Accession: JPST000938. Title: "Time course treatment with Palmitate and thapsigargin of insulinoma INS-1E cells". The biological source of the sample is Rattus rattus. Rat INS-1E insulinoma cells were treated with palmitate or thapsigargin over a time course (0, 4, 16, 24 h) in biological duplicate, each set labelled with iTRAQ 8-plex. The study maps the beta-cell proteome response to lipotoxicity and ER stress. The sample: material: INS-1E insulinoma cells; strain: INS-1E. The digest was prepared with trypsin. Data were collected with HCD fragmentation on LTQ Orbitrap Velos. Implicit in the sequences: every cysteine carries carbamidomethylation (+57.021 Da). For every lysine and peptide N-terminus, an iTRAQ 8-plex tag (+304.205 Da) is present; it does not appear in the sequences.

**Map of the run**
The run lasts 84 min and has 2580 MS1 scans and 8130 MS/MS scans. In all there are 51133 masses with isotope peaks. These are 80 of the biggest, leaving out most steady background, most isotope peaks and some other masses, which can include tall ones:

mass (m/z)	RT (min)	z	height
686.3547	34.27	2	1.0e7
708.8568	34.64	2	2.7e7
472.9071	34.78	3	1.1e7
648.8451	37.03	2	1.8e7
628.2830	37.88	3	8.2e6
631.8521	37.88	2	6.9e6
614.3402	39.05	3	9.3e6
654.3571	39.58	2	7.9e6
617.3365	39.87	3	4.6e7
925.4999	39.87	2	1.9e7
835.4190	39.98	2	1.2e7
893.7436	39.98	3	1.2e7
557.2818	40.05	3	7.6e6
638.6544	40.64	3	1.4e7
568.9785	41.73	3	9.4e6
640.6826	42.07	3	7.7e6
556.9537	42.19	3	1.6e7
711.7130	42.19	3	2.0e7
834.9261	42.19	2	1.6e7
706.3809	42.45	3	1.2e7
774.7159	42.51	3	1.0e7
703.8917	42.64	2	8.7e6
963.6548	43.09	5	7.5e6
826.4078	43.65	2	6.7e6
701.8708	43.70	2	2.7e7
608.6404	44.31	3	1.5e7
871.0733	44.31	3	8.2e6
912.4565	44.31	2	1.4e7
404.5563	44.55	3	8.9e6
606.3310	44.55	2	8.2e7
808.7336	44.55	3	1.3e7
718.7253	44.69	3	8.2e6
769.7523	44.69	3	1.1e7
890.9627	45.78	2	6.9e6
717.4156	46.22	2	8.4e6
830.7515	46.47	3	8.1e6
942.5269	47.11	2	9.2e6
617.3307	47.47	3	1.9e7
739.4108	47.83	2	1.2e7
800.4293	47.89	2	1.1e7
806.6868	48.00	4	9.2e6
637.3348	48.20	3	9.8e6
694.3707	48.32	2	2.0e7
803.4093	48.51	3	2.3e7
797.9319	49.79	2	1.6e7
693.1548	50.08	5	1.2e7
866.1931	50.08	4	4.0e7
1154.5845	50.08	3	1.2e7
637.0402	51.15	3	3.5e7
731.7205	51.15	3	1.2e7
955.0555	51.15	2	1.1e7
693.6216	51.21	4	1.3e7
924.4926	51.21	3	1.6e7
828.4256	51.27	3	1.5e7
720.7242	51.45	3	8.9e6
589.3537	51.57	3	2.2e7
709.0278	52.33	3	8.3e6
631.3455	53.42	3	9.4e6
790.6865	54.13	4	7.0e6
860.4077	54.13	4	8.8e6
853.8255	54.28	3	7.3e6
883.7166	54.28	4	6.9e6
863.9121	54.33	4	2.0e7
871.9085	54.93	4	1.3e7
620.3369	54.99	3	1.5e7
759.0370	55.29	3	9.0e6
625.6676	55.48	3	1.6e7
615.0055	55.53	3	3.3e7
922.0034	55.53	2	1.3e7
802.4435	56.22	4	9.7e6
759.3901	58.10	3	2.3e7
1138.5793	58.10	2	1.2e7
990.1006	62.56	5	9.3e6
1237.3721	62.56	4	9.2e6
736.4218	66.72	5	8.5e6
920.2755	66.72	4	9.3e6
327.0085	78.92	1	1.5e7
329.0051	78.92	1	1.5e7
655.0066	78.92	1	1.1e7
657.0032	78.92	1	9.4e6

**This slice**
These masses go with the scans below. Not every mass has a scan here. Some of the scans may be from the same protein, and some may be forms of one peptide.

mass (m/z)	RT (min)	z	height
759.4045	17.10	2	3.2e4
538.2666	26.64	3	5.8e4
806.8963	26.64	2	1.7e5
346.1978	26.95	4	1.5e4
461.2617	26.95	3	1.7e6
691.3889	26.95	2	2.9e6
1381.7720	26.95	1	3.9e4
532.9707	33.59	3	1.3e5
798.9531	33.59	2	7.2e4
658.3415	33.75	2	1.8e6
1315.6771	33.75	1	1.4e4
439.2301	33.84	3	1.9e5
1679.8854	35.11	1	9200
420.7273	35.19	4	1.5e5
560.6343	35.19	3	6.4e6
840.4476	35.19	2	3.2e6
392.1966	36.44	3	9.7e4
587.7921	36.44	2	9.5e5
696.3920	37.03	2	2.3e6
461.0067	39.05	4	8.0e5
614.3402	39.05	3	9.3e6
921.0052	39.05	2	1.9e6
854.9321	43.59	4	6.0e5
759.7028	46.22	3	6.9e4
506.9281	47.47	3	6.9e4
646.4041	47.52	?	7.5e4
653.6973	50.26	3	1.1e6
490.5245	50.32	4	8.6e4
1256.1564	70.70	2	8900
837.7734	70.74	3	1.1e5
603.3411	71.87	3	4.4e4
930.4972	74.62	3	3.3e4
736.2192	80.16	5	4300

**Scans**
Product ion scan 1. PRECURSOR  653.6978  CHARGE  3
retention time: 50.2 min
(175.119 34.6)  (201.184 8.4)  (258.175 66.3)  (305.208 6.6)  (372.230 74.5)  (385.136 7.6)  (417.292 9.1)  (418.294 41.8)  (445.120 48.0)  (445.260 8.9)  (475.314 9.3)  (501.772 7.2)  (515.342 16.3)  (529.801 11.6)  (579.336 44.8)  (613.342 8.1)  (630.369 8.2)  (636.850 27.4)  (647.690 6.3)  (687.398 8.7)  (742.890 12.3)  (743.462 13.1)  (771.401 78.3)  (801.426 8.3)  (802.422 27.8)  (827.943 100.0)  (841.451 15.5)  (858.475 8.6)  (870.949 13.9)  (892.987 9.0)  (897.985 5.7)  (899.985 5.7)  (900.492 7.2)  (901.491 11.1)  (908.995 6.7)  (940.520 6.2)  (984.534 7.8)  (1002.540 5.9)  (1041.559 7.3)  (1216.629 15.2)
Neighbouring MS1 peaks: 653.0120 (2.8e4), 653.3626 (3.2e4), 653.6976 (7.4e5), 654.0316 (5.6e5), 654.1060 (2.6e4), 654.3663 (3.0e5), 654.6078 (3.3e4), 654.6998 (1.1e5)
Possible peptides:
#1 LGPDDVTVDIDAIRR (confidence 99%)
Protein: Ubiquitin-protein ligase E3A (Ube3a, A0ABK0L068, Rattus norvegicus)
Peak labels: y1 175.12; y4 515.34; y4^2 258.18; y5 630.37; y6^2 372.23; y7 858.48; y9^2 529.80; y10^2 579.34; y11^2 636.85; y13^2 742.89; y14^2 771.40; b1 418.29; b2 475.31; b4 687.40; b5 802.42; b6 901.49; b7 1002.54; b9 1216.63; b14^2 892.99; y5-NH3 613.34; y7-NH3 841.45; y8-NH3 940.52; b7-H2O 984.53; p-H2O^3 647.69; GPDD internal 385.14; intact tag 305.21

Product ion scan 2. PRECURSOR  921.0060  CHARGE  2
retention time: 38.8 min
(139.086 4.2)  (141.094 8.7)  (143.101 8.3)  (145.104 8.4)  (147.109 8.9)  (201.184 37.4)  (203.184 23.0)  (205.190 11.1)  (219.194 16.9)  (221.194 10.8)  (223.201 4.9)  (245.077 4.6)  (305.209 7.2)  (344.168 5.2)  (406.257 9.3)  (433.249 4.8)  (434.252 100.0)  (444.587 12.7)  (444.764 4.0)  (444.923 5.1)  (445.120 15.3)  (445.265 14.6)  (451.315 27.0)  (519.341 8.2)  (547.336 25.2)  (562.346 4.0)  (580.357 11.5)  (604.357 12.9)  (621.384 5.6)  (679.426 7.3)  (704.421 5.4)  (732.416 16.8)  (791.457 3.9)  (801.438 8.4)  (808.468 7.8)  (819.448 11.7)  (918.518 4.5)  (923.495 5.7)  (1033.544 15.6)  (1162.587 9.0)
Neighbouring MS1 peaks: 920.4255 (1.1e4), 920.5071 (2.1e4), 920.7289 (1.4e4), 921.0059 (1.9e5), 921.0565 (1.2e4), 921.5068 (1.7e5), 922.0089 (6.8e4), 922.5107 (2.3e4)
Possible peptides:
#1 EIGQSVDEVEK (confidence 99%)
Protein: Spectrin beta chain (Sptbn1, A6JQC5, Rattus norvegicus)
Peak labels: y1 451.32; y2 580.36; y3 679.43; y4 808.47; y5 923.50; b1 434.25; b2 547.34; b3 604.36; b4 732.42; b5 819.45; b6 918.52; b7 1033.54; b8 1162.59; y2-H2O 562.35; b5-H2O 801.44; a1 406.26; a2 519.34; a4 704.42; a5 791.46; DE internal 245.08; intact tag 305.21

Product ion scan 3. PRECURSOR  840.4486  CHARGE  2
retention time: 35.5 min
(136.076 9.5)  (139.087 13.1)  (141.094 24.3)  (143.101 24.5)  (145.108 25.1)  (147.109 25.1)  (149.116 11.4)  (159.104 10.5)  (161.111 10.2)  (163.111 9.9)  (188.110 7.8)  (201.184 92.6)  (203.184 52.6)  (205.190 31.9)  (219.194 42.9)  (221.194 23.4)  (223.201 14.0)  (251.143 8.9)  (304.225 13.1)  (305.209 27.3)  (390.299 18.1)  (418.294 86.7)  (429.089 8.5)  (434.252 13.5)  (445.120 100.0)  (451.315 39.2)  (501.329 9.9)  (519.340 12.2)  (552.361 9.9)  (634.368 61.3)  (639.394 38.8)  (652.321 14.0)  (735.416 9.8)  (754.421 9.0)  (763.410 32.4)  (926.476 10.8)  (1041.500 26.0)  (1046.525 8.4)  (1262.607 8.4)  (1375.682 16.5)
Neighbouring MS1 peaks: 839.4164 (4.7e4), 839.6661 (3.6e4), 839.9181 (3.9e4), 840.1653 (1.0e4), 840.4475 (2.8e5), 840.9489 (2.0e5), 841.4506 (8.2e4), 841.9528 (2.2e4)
Possible peptides:
#1 LTDEYDSTK (confidence 99%)
Protein: Secretogranin-3 (Scg3, P47868, Rattus norvegicus)
Peak labels: y1 451.32; y2 552.36; y3 639.39; y4 754.42; y6 1046.53; y8 1262.61; b1 418.29; b2 519.34; b3 634.37; b4 763.41; b5 926.48; b6 1041.50; b2-H2O 501.33; a1 390.30; a4 735.42; imm Y 136.08; intact tag 305.21

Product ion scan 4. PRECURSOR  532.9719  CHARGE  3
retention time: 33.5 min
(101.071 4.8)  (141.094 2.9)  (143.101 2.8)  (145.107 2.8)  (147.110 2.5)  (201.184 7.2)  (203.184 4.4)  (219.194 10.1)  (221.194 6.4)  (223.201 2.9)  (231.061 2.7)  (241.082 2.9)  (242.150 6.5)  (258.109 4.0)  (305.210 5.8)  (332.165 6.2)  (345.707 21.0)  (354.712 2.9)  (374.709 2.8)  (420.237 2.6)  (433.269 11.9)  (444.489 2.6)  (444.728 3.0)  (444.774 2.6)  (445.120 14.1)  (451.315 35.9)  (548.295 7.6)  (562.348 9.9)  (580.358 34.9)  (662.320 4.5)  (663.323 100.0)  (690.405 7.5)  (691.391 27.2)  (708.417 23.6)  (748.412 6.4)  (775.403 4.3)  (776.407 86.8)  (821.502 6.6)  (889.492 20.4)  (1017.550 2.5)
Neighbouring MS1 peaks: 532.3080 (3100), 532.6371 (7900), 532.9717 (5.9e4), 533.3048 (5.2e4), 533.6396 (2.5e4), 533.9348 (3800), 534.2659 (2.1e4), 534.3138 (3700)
Possible peptides:
#1 QDDIIQEK (confidence 99%)
Protein: ubiquitinyl hydrolase 1 (Otud7b, A0A0G2K5N0, Rattus norvegicus)
Peak labels: y1 451.32; y2 580.36; y3 708.42; y3^2 354.71; y4 821.50; b1 433.27; b2 548.30; b3 663.32; b4 776.41; b5 889.49; b6 1017.55; y2-H2O 562.35; y3-H2O 690.41; y3-NH3 691.39; y3-H2O^2 345.71; a4 748.41; DD internal 231.06; IQ internal 242.15; QE internal 258.11; imm Q 101.07; intact tag 305.21

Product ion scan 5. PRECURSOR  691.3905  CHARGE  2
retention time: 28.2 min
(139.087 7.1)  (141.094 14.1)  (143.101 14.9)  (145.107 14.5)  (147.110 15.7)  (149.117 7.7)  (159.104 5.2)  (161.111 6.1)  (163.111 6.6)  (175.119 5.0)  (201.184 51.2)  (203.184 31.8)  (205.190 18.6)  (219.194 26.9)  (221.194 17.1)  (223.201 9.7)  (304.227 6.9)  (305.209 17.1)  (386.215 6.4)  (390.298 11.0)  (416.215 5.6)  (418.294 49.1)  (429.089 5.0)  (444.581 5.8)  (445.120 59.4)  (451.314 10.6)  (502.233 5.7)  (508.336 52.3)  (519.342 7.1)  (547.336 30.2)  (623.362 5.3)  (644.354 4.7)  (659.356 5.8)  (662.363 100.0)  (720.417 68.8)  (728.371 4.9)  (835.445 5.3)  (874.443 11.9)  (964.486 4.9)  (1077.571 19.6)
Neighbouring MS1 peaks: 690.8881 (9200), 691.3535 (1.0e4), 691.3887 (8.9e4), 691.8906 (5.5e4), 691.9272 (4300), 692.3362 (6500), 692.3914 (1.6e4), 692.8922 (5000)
Possible peptides:
#1 LEDPDGK (confidence 99%)
Protein: Erythroid transcription factor (Gata1, P43429, Rattus norvegicus) (or a close relative)
Peak labels: y1 451.31; y2 508.34; y3 623.36; y4 720.42; y5 835.45; y6 964.49; b1 418.29; b2 547.34; b3 662.36; b5 874.44; b3-H2O 644.35; a1 390.30; a2 519.34; intact tag 305.21

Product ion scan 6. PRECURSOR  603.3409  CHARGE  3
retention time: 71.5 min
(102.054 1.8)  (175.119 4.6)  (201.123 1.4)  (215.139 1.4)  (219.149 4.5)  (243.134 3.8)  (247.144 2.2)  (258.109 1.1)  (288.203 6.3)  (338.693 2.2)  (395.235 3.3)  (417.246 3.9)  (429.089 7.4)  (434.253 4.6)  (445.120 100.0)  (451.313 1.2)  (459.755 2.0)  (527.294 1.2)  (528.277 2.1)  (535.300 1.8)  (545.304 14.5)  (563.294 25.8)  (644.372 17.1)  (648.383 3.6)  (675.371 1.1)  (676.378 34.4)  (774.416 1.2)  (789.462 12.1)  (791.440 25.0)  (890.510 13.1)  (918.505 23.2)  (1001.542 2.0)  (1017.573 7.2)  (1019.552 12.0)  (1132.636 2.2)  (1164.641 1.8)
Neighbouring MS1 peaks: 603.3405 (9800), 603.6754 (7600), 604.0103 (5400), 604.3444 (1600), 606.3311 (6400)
Possible peptides:
#1 EEIIEVFVQELR (confidence 99%)
Protein: Vasodilator-stimulated phosphoprotein (Vasp, F7EWC1, Rattus norvegicus)
Peak labels: y1 175.12; y2 288.20; y3 417.25; y4 545.30; y5 644.37; y6 791.44; y7 890.51; y8 1019.55; y9 1132.64; b1 434.25; b2 563.29; b3 676.38; b4 789.46; b5 918.51; b6 1017.57; b7 1164.64; y4-H2O 527.29; y4-NH3 528.28; y6-NH3 774.42; y8-H2O 1001.54; a2 535.30; a3 648.38; EI-CO internal 215.14; VF-CO internal 219.15; EI internal 243.13; VF internal 247.14; QE internal 258.11; imm E 102.05

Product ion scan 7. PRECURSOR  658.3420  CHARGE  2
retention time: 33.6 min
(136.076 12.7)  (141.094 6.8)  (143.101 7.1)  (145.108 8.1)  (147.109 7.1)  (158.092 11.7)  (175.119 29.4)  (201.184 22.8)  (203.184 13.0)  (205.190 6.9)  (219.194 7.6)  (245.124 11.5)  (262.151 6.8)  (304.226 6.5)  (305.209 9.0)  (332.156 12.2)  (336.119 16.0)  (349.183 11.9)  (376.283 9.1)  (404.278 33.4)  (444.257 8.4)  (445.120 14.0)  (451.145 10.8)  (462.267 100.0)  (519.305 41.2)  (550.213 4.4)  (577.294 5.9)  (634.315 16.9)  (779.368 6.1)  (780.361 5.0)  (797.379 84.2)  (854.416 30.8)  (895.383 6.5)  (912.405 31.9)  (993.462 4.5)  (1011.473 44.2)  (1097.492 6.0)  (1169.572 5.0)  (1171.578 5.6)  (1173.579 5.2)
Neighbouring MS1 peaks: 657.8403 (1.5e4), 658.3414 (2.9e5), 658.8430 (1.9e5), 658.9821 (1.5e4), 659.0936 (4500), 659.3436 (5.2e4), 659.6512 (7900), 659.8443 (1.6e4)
Possible peptides:
#1 VDYGDISSR (confidence 99%)
Protein: Polypeptide N-acetylgalactosaminyltransferase 1 (Galnt1, Q10473, Rattus norvegicus)
Peak labels: y1 175.12; y2 262.15; y3 349.18; y4 462.27; y5 577.29; y6 634.32; y7 797.38; y8 912.41; b1 404.28; b2 519.31; b5 854.42; y1-NH3 158.09; y2-NH3 245.12; y3-NH3 332.16; y4-H2O 444.26; y7-H2O 779.37; y8-NH3 895.38; a1 376.28; DYG internal 336.12; DYGD internal 451.15; imm Y 136.08; intact tag 305.21; y7-H2O M+1 780.36

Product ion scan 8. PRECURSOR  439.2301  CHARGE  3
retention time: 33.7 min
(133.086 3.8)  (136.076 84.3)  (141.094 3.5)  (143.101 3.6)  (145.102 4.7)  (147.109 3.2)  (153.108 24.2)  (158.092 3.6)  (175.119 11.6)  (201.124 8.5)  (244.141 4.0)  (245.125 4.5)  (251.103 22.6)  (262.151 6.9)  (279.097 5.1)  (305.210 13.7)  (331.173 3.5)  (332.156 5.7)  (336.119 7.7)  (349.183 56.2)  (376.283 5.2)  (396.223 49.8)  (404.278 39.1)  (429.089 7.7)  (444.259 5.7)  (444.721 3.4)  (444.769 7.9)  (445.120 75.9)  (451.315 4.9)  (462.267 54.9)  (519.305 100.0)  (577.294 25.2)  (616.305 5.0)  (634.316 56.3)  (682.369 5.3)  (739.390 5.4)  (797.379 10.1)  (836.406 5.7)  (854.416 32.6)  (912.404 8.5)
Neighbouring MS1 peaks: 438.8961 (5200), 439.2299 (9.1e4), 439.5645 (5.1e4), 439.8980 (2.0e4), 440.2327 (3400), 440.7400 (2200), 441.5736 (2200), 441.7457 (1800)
Same neutral mass as scan 7, at another charge and at about the same time. The peaks in common include scan 7's y1, y2, y3, y4, y5, y6, y7 and y8.
Possible peptides:
#1 VDYGDISSR (confidence 99%)
Protein: Polypeptide N-acetylgalactosaminyltransferase 1 (Galnt1, Q10473, Rattus norvegicus)
Peak labels: y1 175.12; y2 262.15; y3 349.18; y4 462.27; y5 577.29; y6 634.32; y7 797.38; y8 912.40; b1 404.28; b2 519.31; b3 682.37; b4 739.39; b5 854.42; y1-NH3 158.09; y2-H2O 244.14; y2-NH3 245.13; y3-H2O 331.17; y3-NH3 332.16; y4-H2O 444.26; y6-H2O 616.31; b5-H2O 836.41; a1 376.28; IS internal 201.12; DY-CO internal 251.10; DY internal 279.10; DYG internal 336.12; imm Y 136.08; intact tag 305.21

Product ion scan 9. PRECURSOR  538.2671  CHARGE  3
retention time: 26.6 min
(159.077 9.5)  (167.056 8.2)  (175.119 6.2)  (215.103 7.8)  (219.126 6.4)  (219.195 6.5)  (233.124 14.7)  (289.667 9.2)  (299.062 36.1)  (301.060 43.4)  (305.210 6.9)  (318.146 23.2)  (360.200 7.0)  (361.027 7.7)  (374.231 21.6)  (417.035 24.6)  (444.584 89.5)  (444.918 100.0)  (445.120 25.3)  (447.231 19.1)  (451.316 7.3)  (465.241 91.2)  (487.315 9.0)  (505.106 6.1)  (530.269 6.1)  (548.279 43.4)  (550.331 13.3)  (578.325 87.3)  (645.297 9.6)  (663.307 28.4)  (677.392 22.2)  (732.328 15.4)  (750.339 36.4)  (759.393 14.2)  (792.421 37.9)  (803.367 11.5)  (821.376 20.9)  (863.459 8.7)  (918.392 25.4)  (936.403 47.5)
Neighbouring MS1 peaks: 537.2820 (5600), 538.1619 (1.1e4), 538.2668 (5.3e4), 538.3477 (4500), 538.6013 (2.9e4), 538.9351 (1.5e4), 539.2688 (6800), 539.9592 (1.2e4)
Possible peptides:
#1 CLVDASDTSQGR (confidence 99%)
Protein: NAD(+) hydrolase SARM1 (Sarm1, D3ZUM2, Rattus norvegicus)
Peak labels: y1 175.12; y3 360.20; y4 447.23; y5 548.28; y6 663.31; y7 750.34; y8 821.38; y9 936.40; b1 465.24; b2 578.33; b3 677.39; b4 792.42; b5 863.46; y5-H2O 530.27; y6-H2O 645.30; y7-H2O 732.33; y8-H2O 803.37; y9-H2O 918.39; a2 550.33; AS internal 159.08; VD internal 215.10; intact tag 305.21

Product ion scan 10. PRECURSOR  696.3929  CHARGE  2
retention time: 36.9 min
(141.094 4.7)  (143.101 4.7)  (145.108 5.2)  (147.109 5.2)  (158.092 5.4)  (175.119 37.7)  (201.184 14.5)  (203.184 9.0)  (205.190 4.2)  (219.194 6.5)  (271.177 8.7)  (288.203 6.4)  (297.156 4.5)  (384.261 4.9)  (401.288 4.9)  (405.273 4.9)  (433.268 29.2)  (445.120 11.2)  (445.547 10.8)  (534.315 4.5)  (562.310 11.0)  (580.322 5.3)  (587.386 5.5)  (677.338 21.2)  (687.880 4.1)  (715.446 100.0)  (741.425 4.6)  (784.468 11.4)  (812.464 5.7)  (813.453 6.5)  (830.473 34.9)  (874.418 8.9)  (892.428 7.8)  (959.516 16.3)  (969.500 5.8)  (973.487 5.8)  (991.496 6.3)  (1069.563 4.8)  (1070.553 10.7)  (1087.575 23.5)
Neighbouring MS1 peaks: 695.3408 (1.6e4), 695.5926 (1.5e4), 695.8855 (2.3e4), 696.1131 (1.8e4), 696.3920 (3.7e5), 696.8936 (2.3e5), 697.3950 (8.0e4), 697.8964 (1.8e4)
Possible peptides:
#1 QQPAGRAGFR (confidence 60%)
#2 EQGESRILR (confidence 20%)
The evidence is split between these peptides.
Protein: ELAV-like protein (Elavl2, A0ABK0LVM2, Rattus norvegicus), if the peptide is right
Peak labels under the best match: y1 175.12; y9 959.52; b1 433.27; y1-NH3 158.09; a1 405.27; p-NH3^2 687.88; QPA internal 297.16

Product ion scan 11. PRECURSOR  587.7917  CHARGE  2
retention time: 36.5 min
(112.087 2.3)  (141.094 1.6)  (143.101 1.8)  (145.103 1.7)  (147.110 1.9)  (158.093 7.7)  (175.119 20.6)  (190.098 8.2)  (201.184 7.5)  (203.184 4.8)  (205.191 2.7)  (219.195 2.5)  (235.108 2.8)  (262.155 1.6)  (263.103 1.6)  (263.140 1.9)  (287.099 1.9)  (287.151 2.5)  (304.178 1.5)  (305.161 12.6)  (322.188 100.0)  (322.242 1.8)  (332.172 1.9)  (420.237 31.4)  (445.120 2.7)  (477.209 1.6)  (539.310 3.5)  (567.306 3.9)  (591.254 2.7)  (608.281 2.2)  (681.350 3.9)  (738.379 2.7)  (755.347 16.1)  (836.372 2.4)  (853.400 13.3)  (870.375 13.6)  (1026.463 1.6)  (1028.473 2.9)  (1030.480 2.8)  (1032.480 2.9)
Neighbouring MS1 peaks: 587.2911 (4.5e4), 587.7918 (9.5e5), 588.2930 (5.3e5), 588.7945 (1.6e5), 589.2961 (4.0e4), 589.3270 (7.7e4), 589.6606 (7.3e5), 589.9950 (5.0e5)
Possible peptides:
#1 DFNGDFR (confidence 99%)
Protein: Protein transport protein SEC23 (Sec23b, A0A8I5ZKS5, Rattus norvegicus)
Peak labels: y1 175.12; y2 322.19; y5 608.28; y6 755.35; b1 420.24; b2 567.31; b3 681.35; b4 738.38; b5 853.40; y1-NH3 158.09; y2-H2O 304.18; y2-NH3 305.16; y4-NH3 477.21; y5-NH3 591.25; b5-NH3 836.37; a2 539.31; DF-CO internal 235.11; DF internal 263.10; NGD internal 287.10; imm R-NH3 112.09

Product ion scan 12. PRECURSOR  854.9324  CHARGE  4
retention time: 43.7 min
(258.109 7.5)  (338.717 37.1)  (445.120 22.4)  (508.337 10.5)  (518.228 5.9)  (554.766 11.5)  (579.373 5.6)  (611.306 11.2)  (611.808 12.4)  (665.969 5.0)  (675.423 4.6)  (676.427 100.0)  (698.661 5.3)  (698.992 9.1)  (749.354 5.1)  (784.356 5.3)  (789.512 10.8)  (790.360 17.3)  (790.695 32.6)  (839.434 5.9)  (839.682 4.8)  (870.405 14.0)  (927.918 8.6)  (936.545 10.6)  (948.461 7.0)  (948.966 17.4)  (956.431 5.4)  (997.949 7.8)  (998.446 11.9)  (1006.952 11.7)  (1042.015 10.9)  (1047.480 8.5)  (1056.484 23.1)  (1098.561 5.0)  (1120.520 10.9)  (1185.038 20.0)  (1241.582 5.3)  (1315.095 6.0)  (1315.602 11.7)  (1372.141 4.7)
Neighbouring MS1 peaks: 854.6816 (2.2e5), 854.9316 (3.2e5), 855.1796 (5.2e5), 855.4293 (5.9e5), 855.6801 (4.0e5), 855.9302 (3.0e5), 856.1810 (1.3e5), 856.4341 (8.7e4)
Possible peptides:
#1 GGPPGQFHDNAN(+0.98)GGQNGTVQEIM(+15.99)IPAGK (confidence 70%)
#2 GGPPGQFHDN(+0.98)ANGGQNGTVQEIM(+15.99)IPAGK (confidence 15%)
Localization is not certain.
Protein: Far upstream element-binding protein 2 (Khsrp, Q99PF5, Rattus norvegicus)
Peak labels under the best match: y2 508.34; y3 579.37; y4 676.43; y4^2 338.72; y5 789.51; y6 936.55; b12^2 749.35; b15^2 870.41; b18-NH3^2 997.95; b19-NH3^2 1047.48; QE internal 258.11; QEIM(+15.99) internal 518.23; b18-NH3^2 M+1 998.45

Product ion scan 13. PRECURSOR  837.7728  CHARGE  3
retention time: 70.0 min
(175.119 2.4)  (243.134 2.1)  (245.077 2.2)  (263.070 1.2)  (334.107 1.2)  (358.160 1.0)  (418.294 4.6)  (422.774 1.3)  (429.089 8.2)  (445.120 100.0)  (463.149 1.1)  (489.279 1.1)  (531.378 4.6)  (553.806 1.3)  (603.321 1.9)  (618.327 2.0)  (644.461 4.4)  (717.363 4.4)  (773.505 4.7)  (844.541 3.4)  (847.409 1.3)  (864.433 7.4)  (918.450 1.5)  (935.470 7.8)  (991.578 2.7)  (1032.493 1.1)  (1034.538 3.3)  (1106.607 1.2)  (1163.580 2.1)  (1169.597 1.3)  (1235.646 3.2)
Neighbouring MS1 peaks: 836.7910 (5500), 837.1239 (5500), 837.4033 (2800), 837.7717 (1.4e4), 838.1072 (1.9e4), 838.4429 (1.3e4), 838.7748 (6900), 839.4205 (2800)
Possible peptides:
#1 LLLEAM(+15.99)DELEVAFNNTNVR (confidence 99%)
Protein: Acetyl-CoA carboxylase 1 (Acaca, P11497, Rattus norvegicus)
Peak labels: y1 175.12; y4 489.28; y5 603.32; y6 717.36; y7 864.43; y8 935.47; y9 1034.54; y10 1163.58; b1 418.29; b2 531.38; b3 644.46; b4 773.51; b5 844.54; b6 991.58; b7 1106.61; b8 1235.65; y7-NH3 847.41; y8-NH3 918.45; AM(+15.99)D internal 334.11; DEL internal 358.16; EAM(+15.99)D internal 463.15

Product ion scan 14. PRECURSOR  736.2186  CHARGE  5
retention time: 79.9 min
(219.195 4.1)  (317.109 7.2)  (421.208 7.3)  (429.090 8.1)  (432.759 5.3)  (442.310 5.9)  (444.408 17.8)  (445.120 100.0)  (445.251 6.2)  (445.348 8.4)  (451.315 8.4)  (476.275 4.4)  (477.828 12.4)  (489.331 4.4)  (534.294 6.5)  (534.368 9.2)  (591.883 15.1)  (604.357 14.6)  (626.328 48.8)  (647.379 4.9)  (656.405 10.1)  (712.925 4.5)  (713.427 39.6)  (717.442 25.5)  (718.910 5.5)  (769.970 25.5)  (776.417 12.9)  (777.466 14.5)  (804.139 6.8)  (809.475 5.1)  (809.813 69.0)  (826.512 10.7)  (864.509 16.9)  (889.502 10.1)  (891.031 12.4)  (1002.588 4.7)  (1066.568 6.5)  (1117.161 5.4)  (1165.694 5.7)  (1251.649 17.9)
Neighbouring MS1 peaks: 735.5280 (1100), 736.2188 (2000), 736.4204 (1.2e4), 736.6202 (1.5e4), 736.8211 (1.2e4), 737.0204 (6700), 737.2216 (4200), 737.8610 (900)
Possible peptides: unknown

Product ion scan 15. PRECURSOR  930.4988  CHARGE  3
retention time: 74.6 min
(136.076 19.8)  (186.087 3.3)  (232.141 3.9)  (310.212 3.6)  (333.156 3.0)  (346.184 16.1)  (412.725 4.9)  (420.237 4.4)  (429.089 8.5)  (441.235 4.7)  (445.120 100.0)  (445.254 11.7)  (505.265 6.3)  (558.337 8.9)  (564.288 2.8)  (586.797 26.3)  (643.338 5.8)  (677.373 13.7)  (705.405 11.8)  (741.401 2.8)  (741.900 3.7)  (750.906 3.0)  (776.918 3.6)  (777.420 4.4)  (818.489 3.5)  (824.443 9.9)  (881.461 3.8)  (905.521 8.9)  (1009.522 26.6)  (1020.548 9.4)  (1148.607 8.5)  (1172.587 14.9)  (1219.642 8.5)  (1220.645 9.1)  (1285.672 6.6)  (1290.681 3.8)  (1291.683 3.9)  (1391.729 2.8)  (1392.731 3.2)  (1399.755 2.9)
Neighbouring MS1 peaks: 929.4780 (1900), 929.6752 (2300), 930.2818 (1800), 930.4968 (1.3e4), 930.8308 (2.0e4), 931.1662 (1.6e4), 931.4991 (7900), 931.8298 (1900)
Possible peptides:
#1 DSGLFGQYLLTAAQDSLFLVNGR (confidence 99%)
Protein: Follistatin-like 4 (Fstl4, A0A8I5ZYD0, Rattus norvegicus)
Peak labels: y2 232.14; y3 346.18; y4 445.25; y5 558.34; y6 705.41; y7 818.49; y8 905.52; y9 1020.55; y10 1148.61; y11 1219.64; y12 1290.68; y13 1391.73; b1 420.24; b3 564.29; b4 677.37; b5 824.44; b6 881.46; b7 1009.52; b8 1172.59; b9 1285.67; GQ internal 186.09; FGQ internal 333.16; imm Y 136.08; y11 M+1 1220.65; y12 M+1 1291.68; y13 M+1 1392.73

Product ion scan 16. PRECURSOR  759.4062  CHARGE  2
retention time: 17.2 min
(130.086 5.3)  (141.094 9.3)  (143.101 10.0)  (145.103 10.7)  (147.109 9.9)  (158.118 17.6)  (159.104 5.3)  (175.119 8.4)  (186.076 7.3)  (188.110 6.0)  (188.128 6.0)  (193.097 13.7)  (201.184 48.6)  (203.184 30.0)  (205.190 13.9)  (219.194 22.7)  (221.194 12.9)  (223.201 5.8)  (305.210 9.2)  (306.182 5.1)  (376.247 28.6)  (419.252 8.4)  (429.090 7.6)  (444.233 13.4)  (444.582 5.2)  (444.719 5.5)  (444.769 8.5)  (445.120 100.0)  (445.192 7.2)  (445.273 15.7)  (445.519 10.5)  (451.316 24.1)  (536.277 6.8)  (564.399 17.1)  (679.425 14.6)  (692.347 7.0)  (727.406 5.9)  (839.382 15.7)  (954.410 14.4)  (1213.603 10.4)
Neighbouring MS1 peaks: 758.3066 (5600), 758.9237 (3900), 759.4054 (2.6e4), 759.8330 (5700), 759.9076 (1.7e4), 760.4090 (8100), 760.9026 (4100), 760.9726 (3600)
Possible peptides:
#1 ACSTN(+0.98)DLK (confidence 98%)
Protein: Poly [ADP-ribose] polymerase 1 (Parp1, P27008, Rattus norvegicus)
Peak labels: y1 451.32; y2 564.40; y3 679.43; b1 376.25; b2 536.28; b5 839.38; b6 954.41; TN(+0.98)DL internal 445.19; intact tag 305.21

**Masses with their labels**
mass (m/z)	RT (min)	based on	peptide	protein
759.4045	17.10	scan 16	ACSTN(+0.98)DLK	Parp1
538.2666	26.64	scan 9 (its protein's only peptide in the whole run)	CLVDASDTSQGR	Sarm1 (rests on one peptide)
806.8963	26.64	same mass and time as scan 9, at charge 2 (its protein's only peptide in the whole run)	CLVDASDTSQGR	Sarm1 (rests on one peptide)
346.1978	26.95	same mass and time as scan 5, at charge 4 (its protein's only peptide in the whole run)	LEDPDGK	Gata1 (or a close relative) (rests on one peptide)
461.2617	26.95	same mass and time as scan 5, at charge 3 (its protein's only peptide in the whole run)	LEDPDGK	Gata1 (or a close relative) (rests on one peptide)
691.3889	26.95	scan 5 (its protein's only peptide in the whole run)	LEDPDGK	Gata1 (or a close relative) (rests on one peptide)
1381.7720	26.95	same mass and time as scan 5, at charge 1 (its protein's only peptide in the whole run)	LEDPDGK	Gata1 (or a close relative) (rests on one peptide)
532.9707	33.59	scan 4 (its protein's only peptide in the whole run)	QDDIIQEK	Otud7b (rests on one peptide)
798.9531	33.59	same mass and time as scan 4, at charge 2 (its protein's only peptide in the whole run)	QDDIIQEK	Otud7b (rests on one peptide)
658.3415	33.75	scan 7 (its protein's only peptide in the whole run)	VDYGDISSR	Galnt1 (rests on one peptide)
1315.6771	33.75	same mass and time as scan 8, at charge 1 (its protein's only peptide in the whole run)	VDYGDISSR	Galnt1 (rests on one peptide)
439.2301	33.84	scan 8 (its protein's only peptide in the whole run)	VDYGDISSR	Galnt1 (rests on one peptide)
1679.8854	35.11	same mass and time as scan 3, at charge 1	LTDEYDSTK	Scg3
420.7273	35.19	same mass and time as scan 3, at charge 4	LTDEYDSTK	Scg3
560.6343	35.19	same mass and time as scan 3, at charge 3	LTDEYDSTK	Scg3
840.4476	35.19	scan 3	LTDEYDSTK	Scg3
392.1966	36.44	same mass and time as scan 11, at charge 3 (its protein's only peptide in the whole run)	DFNGDFR	Sec23b (rests on one peptide)
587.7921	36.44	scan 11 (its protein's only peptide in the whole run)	DFNGDFR	Sec23b (rests on one peptide)
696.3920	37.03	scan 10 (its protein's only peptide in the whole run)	QQPAGRAGFR (uncertain)	Elavl2, if the peptide is right (rests on one peptide)
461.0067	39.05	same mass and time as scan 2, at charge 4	EIGQSVDEVEK	Sptbn1
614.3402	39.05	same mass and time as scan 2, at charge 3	EIGQSVDEVEK	Sptbn1
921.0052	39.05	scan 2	EIGQSVDEVEK	Sptbn1
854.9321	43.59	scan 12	GGPPGQFHDNAN(+0.98)GGQNGTVQEIM(+15.99)IPAGK (site uncertain)	Khsrp
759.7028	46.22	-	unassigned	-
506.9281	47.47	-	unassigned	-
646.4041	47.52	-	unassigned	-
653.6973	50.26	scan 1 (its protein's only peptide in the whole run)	LGPDDVTVDIDAIRR	Ube3a (rests on one peptide)
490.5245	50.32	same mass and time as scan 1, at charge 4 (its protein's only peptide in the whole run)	LGPDDVTVDIDAIRR	Ube3a (rests on one peptide)
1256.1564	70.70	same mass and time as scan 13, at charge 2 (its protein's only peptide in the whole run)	LLLEAM(+15.99)DELEVAFNNTNVR	Acaca (rests on one peptide)
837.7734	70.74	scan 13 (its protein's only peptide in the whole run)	LLLEAM(+15.99)DELEVAFNNTNVR	Acaca (rests on one peptide)
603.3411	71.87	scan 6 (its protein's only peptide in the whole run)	EEIIEVFVQELR	Vasp (rests on one peptide)
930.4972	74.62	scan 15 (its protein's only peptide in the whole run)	DSGLFGQYLLTAAQDSLFLVNGR	Fstl4 (rests on one peptide)
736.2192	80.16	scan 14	unassigned	-